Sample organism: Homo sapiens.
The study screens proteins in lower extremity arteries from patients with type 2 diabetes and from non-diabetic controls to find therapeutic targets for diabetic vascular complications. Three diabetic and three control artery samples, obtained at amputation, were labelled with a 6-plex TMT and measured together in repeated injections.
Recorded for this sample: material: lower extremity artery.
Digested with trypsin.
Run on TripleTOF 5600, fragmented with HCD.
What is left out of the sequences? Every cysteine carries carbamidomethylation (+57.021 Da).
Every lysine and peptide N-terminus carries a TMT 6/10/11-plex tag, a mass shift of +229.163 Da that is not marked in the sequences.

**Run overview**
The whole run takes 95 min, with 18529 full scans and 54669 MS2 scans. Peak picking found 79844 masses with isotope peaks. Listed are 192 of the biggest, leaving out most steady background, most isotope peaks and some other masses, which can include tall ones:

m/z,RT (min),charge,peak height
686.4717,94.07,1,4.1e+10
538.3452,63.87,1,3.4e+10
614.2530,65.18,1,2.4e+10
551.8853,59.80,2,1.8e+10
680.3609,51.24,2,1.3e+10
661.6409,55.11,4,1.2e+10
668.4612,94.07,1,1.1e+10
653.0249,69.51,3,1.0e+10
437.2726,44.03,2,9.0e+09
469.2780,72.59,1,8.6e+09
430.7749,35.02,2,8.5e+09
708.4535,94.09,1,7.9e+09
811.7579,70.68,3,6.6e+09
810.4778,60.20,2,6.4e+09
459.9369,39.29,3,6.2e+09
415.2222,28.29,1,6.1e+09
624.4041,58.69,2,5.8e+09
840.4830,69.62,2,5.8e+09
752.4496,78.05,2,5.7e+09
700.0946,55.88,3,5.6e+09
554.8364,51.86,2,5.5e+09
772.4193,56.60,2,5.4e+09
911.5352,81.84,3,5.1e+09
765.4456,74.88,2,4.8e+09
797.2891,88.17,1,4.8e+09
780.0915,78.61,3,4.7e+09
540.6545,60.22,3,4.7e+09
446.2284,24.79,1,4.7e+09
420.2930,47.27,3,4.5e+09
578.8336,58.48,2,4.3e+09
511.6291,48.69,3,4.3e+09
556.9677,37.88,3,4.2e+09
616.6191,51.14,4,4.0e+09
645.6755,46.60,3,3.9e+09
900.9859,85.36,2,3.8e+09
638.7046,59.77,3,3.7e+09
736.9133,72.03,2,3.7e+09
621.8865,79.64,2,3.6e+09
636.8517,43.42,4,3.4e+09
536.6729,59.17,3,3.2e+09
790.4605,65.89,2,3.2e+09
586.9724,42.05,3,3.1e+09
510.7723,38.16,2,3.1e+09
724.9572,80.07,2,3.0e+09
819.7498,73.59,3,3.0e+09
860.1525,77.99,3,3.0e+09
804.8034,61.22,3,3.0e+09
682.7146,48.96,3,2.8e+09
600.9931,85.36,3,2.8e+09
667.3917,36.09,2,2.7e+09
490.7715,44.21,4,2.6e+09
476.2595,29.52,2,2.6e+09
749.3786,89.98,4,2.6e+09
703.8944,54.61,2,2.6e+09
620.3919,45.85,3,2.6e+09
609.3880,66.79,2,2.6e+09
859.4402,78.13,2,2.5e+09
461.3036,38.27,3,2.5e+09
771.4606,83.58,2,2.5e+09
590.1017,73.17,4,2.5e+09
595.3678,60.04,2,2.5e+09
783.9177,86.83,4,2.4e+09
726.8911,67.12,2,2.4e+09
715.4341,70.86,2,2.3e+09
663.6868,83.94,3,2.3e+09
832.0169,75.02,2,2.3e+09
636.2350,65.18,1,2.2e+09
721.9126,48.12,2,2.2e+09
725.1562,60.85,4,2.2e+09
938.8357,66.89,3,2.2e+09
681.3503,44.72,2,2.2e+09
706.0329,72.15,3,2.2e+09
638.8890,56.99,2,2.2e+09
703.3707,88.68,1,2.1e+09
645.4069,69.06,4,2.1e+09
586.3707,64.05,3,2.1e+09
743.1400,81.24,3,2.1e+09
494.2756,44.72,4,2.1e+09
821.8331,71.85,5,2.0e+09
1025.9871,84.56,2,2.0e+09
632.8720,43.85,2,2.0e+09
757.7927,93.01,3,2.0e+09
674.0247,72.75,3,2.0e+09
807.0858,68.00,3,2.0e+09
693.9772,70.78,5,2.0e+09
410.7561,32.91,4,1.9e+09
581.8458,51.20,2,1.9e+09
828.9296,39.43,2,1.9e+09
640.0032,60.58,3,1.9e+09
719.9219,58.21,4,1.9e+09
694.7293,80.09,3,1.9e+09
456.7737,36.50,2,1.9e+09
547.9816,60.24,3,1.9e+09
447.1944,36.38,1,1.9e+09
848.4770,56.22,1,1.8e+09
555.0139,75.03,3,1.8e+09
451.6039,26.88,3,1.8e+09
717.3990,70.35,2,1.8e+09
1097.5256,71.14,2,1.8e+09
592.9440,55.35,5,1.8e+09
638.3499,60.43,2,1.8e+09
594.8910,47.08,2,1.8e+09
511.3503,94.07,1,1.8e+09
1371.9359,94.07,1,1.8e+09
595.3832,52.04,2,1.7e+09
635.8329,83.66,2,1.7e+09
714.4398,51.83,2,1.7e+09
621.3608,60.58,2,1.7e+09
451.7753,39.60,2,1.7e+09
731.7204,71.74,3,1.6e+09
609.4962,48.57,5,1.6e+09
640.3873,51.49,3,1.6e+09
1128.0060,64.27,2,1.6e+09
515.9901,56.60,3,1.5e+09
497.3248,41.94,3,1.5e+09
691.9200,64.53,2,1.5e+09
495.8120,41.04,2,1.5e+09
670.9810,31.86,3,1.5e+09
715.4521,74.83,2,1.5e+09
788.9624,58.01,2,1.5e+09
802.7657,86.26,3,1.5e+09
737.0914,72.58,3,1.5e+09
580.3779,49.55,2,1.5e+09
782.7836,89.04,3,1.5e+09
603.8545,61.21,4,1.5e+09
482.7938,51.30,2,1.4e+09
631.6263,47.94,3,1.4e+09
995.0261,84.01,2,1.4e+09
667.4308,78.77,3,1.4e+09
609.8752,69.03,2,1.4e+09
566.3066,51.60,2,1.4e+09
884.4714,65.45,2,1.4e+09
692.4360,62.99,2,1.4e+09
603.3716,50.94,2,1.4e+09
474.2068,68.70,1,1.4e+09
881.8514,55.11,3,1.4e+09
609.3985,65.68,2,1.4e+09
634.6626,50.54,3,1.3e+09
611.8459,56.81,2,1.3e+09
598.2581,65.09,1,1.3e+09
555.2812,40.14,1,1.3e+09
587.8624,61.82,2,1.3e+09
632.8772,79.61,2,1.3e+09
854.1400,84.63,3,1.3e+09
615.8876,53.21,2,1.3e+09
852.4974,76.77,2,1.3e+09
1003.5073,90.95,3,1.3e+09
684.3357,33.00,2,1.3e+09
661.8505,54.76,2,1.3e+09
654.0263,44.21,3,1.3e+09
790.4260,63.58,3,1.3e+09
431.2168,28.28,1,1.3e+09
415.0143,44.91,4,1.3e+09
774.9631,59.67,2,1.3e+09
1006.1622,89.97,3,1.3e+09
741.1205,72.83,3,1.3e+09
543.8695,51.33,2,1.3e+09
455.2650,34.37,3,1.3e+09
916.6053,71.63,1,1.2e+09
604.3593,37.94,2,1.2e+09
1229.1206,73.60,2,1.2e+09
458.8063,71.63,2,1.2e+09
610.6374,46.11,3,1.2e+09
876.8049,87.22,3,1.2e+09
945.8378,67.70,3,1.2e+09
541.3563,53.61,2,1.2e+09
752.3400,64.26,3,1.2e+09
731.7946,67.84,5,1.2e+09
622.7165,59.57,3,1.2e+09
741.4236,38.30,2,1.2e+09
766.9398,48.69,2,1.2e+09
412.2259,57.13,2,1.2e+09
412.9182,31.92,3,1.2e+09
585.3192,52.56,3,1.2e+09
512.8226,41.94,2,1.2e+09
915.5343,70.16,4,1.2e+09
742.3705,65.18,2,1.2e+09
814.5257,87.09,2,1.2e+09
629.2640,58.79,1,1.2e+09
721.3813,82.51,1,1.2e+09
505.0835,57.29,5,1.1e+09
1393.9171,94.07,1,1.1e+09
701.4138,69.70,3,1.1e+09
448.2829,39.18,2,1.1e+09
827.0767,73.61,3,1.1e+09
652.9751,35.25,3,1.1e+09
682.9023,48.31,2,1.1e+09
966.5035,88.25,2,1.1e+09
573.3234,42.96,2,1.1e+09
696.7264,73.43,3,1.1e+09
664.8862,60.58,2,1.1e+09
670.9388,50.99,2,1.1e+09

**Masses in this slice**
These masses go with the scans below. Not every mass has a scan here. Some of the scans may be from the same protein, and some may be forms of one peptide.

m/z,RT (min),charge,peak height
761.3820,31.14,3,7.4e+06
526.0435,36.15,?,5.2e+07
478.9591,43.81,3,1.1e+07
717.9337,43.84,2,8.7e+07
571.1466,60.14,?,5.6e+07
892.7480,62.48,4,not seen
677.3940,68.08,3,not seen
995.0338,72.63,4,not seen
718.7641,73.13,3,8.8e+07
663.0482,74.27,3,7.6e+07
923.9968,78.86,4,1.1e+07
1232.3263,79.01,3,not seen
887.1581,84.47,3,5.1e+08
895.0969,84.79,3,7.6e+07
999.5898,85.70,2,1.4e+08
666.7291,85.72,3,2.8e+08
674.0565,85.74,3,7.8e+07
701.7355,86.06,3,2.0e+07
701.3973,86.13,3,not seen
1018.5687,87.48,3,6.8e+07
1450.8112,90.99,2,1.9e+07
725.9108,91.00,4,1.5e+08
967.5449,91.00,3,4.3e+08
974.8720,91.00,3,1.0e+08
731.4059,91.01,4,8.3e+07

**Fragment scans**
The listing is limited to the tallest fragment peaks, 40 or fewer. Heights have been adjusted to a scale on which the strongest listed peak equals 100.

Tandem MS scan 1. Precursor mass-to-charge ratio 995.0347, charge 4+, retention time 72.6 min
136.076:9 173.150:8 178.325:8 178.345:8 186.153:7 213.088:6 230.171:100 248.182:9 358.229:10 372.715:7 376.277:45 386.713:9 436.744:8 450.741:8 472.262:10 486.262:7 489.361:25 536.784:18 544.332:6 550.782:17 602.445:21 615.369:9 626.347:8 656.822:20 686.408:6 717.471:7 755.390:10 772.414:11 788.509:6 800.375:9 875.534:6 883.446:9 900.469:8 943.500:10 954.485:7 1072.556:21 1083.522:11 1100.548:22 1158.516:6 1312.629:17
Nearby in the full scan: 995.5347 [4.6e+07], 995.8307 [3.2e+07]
Fragment assignments: 376.277 y1 +K, 489.361 y2 +L, 602.445 y3 +L, 717.471 y4 +D, 788.509 y5 +A, 875.534 y6 +S, 358.229 b1 +Q, 772.414 b4 +REE, 386.713 b4++, 900.469 b5 +Q, 450.741 b5++, 486.262 b6++ +A, 1100.548 b7 +E, 550.782 b7++, 1312.629 b9 +PD, 656.822 b9++, 800.375 b12++ +GTE, 626.347 b3-NH3, 755.390 b4-NH3, 883.446 b5-NH3, 954.485 b6-NH3, 1083.522 b7-NH3, 1072.556 a7, 213.088 int PD, 544.332 int ADK, 615.369 int ADKA, 136.076 Y immonium, 230.171 intact tag
Ranked matches: {"QREEQAEPDGTEVADKAAYLQSLNSADLLK": "probable"}
Source protein: Myosin-2 (MYH2, Q9UKX2) (or a close relative)

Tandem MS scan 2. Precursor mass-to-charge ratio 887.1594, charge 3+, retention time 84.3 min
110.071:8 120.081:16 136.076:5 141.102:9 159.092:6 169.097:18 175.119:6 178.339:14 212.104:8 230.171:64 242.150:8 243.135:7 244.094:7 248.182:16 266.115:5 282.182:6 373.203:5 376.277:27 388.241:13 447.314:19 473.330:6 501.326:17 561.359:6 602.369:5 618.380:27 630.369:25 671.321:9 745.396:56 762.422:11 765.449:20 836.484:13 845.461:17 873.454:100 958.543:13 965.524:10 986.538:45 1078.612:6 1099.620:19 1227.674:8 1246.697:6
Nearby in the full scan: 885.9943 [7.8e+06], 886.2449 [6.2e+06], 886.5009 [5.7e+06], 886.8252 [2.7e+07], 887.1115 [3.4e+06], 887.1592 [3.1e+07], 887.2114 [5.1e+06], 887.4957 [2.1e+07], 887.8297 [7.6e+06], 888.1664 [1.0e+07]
Fragment assignments: 376.277 y1 +K, 447.314 y2 +A, 561.359 y3 +N, 618.380 y4 +G, 765.449 y5 +F, 836.484 y6 +A, 965.524 y7 +E, 1078.612 y8 +L, 1246.697 y10 +PA, 388.241 b2 +GT, 501.326 b3 +L, 630.369 b4 +E, 745.396 b5 +D, 873.454 b6 +Q, 986.538 b7 +I, 1099.620 b8 +I, 1227.674 b9 +Q, 473.330 a3, 602.369 a4, 845.461 a6, 958.543 a7, 141.102 int PA-CO, 169.097 int PA, 212.104 int NP, 242.150 int QI, 243.135 int LE, 244.094 int DQ, 282.182 int PAL, 120.081 F immonium, 230.171 intact tag
Ranked matches: {"GTLEDQIIQANPALEAFGNAK isolated at M+1": "probable"}
Source protein: Myosin-7 (MYH7, P12883) (or a close relative)

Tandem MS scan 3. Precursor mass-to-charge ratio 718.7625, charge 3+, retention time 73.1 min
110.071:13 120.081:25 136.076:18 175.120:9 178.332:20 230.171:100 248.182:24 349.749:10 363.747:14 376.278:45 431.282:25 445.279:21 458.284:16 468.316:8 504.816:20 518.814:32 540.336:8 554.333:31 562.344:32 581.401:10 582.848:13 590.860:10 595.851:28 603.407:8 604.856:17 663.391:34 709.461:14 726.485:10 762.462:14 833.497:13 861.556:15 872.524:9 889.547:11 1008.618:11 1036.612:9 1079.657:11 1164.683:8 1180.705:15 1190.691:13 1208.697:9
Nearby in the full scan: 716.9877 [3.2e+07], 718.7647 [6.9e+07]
Fragment assignments: 376.278 y1 +K, 562.344 y3 +GE, 663.391 y4 +T, 762.462 y5 +V, 833.497 y6 +A, 726.485 b4, 363.747 b4++, 889.547 b5 +Y, 445.279 b5++, 1036.612 b6 +F, 518.814 b6++, 554.333 b7++ +A, 1208.697 b8 +T, 604.856 b8++, 468.316 b2-NH3, 581.401 b3-NH3, 709.461 b4-NH3, 872.524 b5-NH3, 1190.691 b8-H2O, 595.851 b8-H2O++, 861.556 a5, 1008.618 a6, 1180.705 a8, 120.081 F immonium, 136.076 Y immonium, 230.171 intact tag
Ranked matches: {"RVIQYFATIAVTGEK": "confident"}
Source protein: Myosin-2 (MYH2, Q9UKX2) (or a close relative)

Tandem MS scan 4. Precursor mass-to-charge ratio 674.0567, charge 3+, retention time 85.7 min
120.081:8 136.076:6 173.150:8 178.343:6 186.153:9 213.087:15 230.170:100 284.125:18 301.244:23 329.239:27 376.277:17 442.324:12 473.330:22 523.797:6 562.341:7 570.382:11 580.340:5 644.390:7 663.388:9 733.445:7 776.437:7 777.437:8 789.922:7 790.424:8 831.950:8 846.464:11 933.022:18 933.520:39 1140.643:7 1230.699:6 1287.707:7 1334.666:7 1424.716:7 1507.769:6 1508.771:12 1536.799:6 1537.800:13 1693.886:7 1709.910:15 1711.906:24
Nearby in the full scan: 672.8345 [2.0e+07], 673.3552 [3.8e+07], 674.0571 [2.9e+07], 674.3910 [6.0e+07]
Fragment assignments: no ion series assigned
Ranked matches: no peptide assigned

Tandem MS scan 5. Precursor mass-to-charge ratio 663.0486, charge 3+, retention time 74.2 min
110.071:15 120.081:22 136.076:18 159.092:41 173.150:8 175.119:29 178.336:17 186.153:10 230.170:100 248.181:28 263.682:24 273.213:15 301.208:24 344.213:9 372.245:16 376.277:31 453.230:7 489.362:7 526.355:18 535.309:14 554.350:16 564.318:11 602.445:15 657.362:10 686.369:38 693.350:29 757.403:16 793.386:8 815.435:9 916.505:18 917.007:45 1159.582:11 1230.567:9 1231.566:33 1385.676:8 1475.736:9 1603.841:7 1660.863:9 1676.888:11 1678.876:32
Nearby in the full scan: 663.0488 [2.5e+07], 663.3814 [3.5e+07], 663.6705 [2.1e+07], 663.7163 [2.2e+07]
Fragment assignments: 376.277 y1 +K, 489.362 y2 +L, 602.445 y3 +L, 301.208 b1 +A, 372.245 b2 +A, 535.309 b3 +Y, 273.213 a1, 136.076 Y immonium, 230.170 intact tag
Ranked matches: {"AAYLQSLNSADLLK + a sodium ion in place of a proton (+21.982 Da) (site open)": "possible"}
Source protein: Myosin-2 (MYH2, Q9UKX2) (or a close relative), if the peptide is right

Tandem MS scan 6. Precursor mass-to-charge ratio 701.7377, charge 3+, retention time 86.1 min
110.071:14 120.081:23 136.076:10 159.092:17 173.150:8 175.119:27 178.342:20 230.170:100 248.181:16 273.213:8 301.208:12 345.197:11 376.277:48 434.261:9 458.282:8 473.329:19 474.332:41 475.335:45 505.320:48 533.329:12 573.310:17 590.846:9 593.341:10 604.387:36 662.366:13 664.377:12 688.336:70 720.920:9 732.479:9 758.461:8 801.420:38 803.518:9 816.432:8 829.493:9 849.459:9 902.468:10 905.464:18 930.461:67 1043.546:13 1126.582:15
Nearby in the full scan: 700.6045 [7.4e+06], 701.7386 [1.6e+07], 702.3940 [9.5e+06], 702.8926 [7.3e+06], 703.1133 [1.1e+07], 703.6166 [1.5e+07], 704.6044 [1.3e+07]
Fragment assignments: 175.119 y1 +R, 301.208 b1 +A, 590.846 b6++, 664.377 b7++ +F, 720.920 b8++ +L, 905.464 y7-NH3, 273.213 a1, 120.081 F immonium, 136.076 Y immonium, 159.092 W immonium, 230.170 intact tag
Ranked matches: {"AVYEKMFLWMVAR isolated at M+1": "unlikely"}
Source protein: Myosin-2 (MYH2, Q9UKX2), if the peptide is right

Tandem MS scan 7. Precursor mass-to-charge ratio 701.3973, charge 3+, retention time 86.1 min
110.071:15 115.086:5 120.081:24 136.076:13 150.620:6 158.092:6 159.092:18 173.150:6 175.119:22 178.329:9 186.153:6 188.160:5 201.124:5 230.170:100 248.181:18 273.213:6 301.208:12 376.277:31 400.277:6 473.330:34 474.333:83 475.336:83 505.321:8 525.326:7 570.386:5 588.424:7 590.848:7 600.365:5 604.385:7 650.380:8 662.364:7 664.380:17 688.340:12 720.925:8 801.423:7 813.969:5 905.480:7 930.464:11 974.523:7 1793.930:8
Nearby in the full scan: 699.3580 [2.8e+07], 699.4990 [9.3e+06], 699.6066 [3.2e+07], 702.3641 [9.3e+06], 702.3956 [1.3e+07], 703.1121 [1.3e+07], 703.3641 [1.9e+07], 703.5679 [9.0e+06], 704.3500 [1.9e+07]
Fragment assignments: 175.119 y1 +R, 301.208 b1 +A, 400.277 b2 +V, 525.326 b5++ +YEK, 590.848 b6++ +M, 664.380 b7++ +F, 720.925 b8++ +L, 813.969 b9++ +W, 158.092 y1-NH3, 905.480 y7-NH3, 273.213 a1, 120.081 F immonium, 136.076 Y immonium, 159.092 W immonium, 230.170 intact tag
Ranked matches: {"AVYEKMFLWMVAR": "confident"}
Source protein: Myosin-2 (MYH2, Q9UKX2)

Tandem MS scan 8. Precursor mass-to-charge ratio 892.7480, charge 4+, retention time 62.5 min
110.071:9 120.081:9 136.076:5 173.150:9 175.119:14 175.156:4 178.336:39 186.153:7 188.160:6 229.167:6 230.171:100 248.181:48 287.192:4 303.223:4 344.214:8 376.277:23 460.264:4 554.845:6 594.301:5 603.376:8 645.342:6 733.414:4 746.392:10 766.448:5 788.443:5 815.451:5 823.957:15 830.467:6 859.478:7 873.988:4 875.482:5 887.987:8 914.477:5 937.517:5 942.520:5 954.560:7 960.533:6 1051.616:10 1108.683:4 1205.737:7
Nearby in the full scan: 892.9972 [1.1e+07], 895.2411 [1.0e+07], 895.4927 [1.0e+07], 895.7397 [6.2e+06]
Fragment assignments: 376.277 y1 +K, 1108.683 y5, 554.845 y5++, 1205.737 y6 +P, 603.376 y6++, 460.264 b2 +TE, 645.342 b5 +GGA, 746.392 b6 +T, 859.478 b7 +L, 960.533 b8 +T, 766.448 b11++ +VKD, 823.957 b12++ +D, 887.987 b13++ +Q, 937.517 b14++ +V, 942.520 b8-H2O, 815.451 b12-NH3++, 303.223 a1, 733.414 int PKYD, 830.467 int PPKYD, 120.081 F immonium, 136.076 Y immonium, 230.171 intact tag
Ranked matches: {"TEGGATLTVKDDQVFPMNPPKYDK": "confident"}
Source protein: Myosin-2 (MYH2, Q9UKX2)

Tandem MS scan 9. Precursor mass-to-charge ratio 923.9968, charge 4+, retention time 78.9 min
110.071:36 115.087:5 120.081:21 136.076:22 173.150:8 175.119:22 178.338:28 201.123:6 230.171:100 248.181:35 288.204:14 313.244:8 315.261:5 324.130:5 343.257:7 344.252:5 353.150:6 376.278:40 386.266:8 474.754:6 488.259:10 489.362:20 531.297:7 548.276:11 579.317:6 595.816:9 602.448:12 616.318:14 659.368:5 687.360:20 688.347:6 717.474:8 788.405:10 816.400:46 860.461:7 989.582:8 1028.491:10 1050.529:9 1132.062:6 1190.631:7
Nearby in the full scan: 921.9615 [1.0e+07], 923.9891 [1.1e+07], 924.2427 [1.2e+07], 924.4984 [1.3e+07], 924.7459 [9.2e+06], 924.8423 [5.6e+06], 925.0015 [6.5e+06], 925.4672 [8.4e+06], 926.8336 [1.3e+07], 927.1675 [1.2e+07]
Against scan 1, this peptide measures about 284.15 Da lighter. The peaks in common include scan 1's y1, y2, y3 and y4. Shifted by that mass: scan 1's b4 to 488.259 (b2 here), b5 to 616.318 (b3 here), b7 to 816.400 (b5 here), b9 to 1028.491 (b7 here).
Fragment assignments: 376.278 y1 +K, 489.362 y2 +L, 602.448 y3 +L, 717.474 y4 +D, 989.582 y7 +NSA, 488.259 b2 +EE, 616.318 b3 +Q, 687.360 b4 +A, 816.400 b5 +E, 1028.491 b7 +PD, 1050.529 b16++, 1132.062 b17++ +Y, 788.405 a5, 136.076 Y immonium, 230.171 intact tag
Ranked matches: {"EEQAEPDGTEVADKAAYLQSLNSADLLK": "probable"}
Source protein: Myosin-2 (MYH2, Q9UKX2) (or a close relative)

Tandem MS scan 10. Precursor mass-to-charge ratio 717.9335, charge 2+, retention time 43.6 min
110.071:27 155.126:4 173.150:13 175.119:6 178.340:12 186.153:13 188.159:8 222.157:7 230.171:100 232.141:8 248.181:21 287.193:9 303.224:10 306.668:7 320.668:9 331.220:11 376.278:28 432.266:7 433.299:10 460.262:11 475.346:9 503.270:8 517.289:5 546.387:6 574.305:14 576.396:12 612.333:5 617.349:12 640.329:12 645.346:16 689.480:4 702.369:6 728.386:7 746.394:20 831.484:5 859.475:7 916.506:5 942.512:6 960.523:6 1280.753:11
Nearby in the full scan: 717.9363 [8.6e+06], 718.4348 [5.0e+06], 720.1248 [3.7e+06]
Compared with scan 8, the neutral mass is about 2133.11 Da lighter. Recurring here: that scan's b2, b5, b6, b7, b8 and y1.
Fragment assignments: 376.278 y1 +K, 475.346 y2 +V, 576.396 y3 +T, 689.480 y4 +L, 331.220 b1 +T, 460.262 b2 +E, 517.289 b3 +G, 574.305 b4 +G, 645.346 b5 +A, 746.394 b6 +T, 859.475 b7 +L, 960.523 b8 +T, 728.386 b6-H2O, 942.512 b8-H2O, 303.224 a1, 432.266 a2, 617.349 a5, 831.484 a7, 230.171 intact tag
Ranked matches: {"TEGGATLTVK": "confident"}
Source protein: Myosin-2 (MYH2, Q9UKX2)

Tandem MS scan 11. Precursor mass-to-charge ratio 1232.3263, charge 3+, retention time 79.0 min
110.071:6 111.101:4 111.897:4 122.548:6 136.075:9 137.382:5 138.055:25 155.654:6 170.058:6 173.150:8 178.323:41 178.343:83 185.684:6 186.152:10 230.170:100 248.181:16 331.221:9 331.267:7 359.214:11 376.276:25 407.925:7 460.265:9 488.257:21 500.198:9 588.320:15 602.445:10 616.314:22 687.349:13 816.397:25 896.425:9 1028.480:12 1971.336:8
Fragment assignments: 376.276 y1 +K, 602.445 y3 +LL, 359.214 b1 +E, 488.257 b2 +E, 616.314 b3 +Q, 687.349 b4 +A, 816.397 b5 +E, 1028.480 b7 +PD, 896.425 b6-NH3, 331.221 a1, 460.265 a2, 588.320 a3, 500.198 int PDGTE, 136.075 Y immonium, 230.170 intact tag
Ranked matches: {"EEQAEPDGTEVADKAAYLQSLNSADLLK isolated at M+2": "probable"}
Source protein: Myosin-2 (MYH2, Q9UKX2) (or a close relative)

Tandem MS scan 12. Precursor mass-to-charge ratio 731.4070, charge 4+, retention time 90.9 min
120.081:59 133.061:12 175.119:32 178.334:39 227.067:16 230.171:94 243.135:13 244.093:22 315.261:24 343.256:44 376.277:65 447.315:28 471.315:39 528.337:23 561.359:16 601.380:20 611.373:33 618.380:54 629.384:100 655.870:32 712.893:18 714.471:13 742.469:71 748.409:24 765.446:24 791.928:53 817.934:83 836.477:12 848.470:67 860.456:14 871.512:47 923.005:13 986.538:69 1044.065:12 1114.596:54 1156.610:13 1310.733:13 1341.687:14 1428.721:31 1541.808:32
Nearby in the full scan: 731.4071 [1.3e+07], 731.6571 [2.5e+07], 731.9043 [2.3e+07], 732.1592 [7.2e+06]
Fragment assignments: 376.277 y1 +K, 447.315 y2 +A, 561.359 y3 +N, 618.380 y4 +G, 765.446 y5 +F, 1310.733 y10, 655.870 y10++, 712.893 y11++ +N, 748.409 y12++ +A, 791.928 y13++ +S, 848.470 y14++ +I, 343.256 b1 +I, 471.315 b2 +Q, 528.337 b3 +G, 629.384 b4 +T, 742.469 b5 +L, 871.512 b6 +E, 986.538 b7 +D, 1114.596 b8 +Q, 611.373 b4-H2O, 315.261 a1, 714.471 a5, 243.135 int LE, 244.093 int DQ, 120.081 F immonium, 230.171 intact tag
Ranked matches: {"IQGTLEDQIISANPLLEAFGNAK + a sodium ion in place of a proton (+21.982 Da) (site open)": "probable"}
Source protein: Myosin-2 (MYH2, Q9UKX2)

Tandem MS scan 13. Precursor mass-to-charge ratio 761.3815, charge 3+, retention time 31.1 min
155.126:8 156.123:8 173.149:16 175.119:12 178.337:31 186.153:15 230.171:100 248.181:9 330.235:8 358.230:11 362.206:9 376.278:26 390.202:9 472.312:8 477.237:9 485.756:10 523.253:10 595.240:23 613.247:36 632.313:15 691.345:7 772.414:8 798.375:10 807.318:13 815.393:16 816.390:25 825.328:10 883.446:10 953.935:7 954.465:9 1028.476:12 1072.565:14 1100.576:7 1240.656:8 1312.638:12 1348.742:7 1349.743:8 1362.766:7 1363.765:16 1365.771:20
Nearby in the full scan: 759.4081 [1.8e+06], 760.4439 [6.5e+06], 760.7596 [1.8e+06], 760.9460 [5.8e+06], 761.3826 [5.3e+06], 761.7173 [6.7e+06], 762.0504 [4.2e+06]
Fragment assignments: 376.278 y1 +K, 485.756 y7++, 358.230 b1 +Q, 772.414 b4 +REE, 1312.638 b9, 953.935 b15++, 883.446 b5-NH3, 330.235 a1, 230.171 intact tag
Ranked matches: {"QREEQAEPDGTEVADK with a sodium ion in place of a proton (+21.982 Da); the site is not settled": "possible"}
Source protein: Myosin-2 (MYH2, Q9UKX2) (or a close relative), if the peptide is right

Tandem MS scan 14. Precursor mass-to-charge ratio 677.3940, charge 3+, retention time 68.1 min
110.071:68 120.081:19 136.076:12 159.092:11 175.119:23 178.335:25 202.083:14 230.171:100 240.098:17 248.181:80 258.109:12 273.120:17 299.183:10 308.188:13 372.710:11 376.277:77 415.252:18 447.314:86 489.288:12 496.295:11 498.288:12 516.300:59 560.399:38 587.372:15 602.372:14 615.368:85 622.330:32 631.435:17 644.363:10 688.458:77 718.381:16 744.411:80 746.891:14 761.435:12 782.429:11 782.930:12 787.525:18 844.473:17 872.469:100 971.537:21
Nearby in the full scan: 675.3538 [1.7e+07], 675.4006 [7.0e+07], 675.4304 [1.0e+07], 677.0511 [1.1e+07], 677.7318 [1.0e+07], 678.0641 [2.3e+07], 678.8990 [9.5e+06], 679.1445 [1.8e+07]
Fragment assignments: 376.277 y1 +K, 447.314 y2 +A, 560.399 y3 +L, 631.435 y4 +A, 688.458 y5 +G, 787.525 y6 +V, 415.252 b2 +GQ, 516.300 b3 +T, 615.368 b4 +V, 744.411 b5 +E, 872.469 b6 +Q, 971.537 b7 +V, 498.288 b3-H2O, 587.372 a4, 844.473 a6, 202.083 int SN, 240.098 int EQ-H2O, 258.109 int EQ, 273.120 int SNA, 230.171 intact tag
Ranked matches: {"GQTVEQVSNAVGALAK": "confident"}
Source protein: Myosin-2 (MYH2, Q9UKX2)

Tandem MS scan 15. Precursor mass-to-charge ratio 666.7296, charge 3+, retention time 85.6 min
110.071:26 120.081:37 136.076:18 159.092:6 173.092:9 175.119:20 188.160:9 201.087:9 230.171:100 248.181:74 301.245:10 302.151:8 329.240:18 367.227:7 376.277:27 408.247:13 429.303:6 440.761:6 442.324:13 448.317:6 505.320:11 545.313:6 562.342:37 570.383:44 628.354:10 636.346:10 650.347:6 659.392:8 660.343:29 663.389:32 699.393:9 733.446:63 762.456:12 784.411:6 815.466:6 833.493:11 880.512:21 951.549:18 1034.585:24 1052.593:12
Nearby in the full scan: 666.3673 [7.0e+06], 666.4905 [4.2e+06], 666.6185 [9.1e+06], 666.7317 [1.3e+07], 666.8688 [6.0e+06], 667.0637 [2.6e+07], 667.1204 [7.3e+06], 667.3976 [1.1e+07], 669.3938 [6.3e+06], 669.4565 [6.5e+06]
Compared with scan 3, this peptide measures about 156.10 Da lighter. Shared peaks include that scan's y1, y3, y4, y5 and y6. Moved by the same mass: scan 3's b4 to 570.383 (b3 here), b5 to 733.446 (b4 here), b6 to 880.512 (b5 here), b8 to 1052.593 (b7 here).
Fragment assignments: 376.277 y1 +K, 505.320 y2 +E, 562.342 y3 +G, 663.389 y4 +T, 762.456 y5 +V, 833.493 y6 +A, 329.240 b1 +V, 442.324 b2 +I, 570.383 b3 +Q, 733.446 b4 +Y, 880.512 b5 +F, 951.549 b6 +A, 1052.593 b7 +T, 545.313 y3-NH3, 408.247 y6-H2O++, 1034.585 b7-H2O, 301.245 a1, 173.092 int AT, 120.081 F immonium, 136.076 Y immonium, 230.171 intact tag
Ranked matches: {"VIQYFATIAVTGEK": "confident"}
Source protein: Myosin-2 (MYH2, Q9UKX2) (or a close relative)

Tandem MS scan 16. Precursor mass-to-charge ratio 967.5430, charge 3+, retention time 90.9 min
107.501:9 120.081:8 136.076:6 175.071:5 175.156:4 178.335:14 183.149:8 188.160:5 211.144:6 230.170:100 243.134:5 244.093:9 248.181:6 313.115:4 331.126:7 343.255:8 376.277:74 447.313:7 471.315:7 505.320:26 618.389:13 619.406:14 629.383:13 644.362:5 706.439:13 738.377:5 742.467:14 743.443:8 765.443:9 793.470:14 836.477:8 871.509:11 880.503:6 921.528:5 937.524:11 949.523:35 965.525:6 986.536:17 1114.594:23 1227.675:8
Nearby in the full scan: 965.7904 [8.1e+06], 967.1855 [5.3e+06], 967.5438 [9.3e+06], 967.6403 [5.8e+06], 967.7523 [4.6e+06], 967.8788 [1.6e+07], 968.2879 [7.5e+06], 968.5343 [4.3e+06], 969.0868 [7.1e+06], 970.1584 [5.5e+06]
Relative to scan 12, the neutral mass is about 21.99 Da lighter. The peaks in common include that scan's b4, b5, b6, b7, b8, y1, y2 and y5.
Fragment assignments: 376.277 y1 +K, 447.313 y2 +A, 765.443 y5 +FGN, 836.477 y6 +A, 965.525 y7 +E, 343.255 b1 +I, 471.315 b2 +Q, 629.383 b4 +GT, 742.467 b5 +L, 871.509 b6 +E, 986.536 b7 +D, 1114.594 b8 +Q, 1227.675 b9 +I, 949.523 y16-NH3++, 183.149 int PL-CO, 211.144 int PL, 243.134 int LE, 244.093 int DQ, 120.081 F immonium, 230.170 intact tag
Ranked matches: {"IQGTLEDQIISANPLLEAFGNAK": "confident"}
Source protein: Myosin-2 (MYH2, Q9UKX2)

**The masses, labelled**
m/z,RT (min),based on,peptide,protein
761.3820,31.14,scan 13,QREEQAEPDGTEVADK with a sodium ion in place of a proton (+21.982 Da); the site is not settled (only a guess),"MYH2 (or a close relative), if the peptide is right"
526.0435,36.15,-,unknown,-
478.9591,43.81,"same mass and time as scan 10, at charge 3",TEGGATLTVK,MYH2
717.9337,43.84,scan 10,TEGGATLTVK,MYH2
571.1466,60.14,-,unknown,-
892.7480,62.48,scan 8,TEGGATLTVKDDQVFPMNPPKYDK,MYH2
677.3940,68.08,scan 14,GQTVEQVSNAVGALAK,MYH2
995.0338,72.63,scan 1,QREEQAEPDGTEVADKAAYLQSLNSADLLK,MYH2 (or a close relative)
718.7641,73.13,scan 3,RVIQYFATIAVTGEK,MYH2 (or a close relative)
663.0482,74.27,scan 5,"AAYLQSLNSADLLK, carrying a sodium ion in place of a proton (+21.982 Da) at an undetermined site (only a guess)","MYH2 (or a close relative), if the peptide is right"
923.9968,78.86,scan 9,EEQAEPDGTEVADKAAYLQSLNSADLLK,MYH2 (or a close relative)
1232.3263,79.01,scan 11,EEQAEPDGTEVADKAAYLQSLNSADLLK isolated at M+2,MYH2 (or a close relative)
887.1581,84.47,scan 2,GTLEDQIIQANPALEAFGNAK isolated at M+1,MYH7 (or a close relative)
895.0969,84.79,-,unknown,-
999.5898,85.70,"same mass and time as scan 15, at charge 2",VIQYFATIAVTGEK,MYH2 (or a close relative)
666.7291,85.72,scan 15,VIQYFATIAVTGEK,MYH2 (or a close relative)
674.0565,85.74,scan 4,unknown,-
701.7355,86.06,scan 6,AVYEKMFLWMVAR isolated at M+1 (only a guess),"MYH2, if the peptide is right"
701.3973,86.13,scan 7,AVYEKMFLWMVAR,MYH2
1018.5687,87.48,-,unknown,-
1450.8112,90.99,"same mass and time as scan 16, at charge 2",IQGTLEDQIISANPLLEAFGNAK,MYH2
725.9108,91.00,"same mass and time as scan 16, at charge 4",IQGTLEDQIISANPLLEAFGNAK,MYH2
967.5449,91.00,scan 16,IQGTLEDQIISANPLLEAFGNAK,MYH2
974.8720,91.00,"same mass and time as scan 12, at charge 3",IQGTLEDQIISANPLLEAFGNAK + a sodium ion in place of a proton (+21.982 Da) (site open),MYH2
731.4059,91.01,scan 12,"IQGTLEDQIISANPLLEAFGNAK, carrying a sodium ion in place of a proton (+21.982 Da) at an undetermined site",MYH2

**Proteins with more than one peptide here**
- Scans 1, 3, 7, 8, 9, 10, 11, 12, 14, 15 and 16: 9 peptides of Myosin-2 (MYH2, Q9UKX2). These scans cover residues 64-87, 191-205, 215-237, 371-400 and 417-445 of its 1941 residues. 4 of the peptides could also come from a close relative. Scans 5, 6 and 13 may belong here too.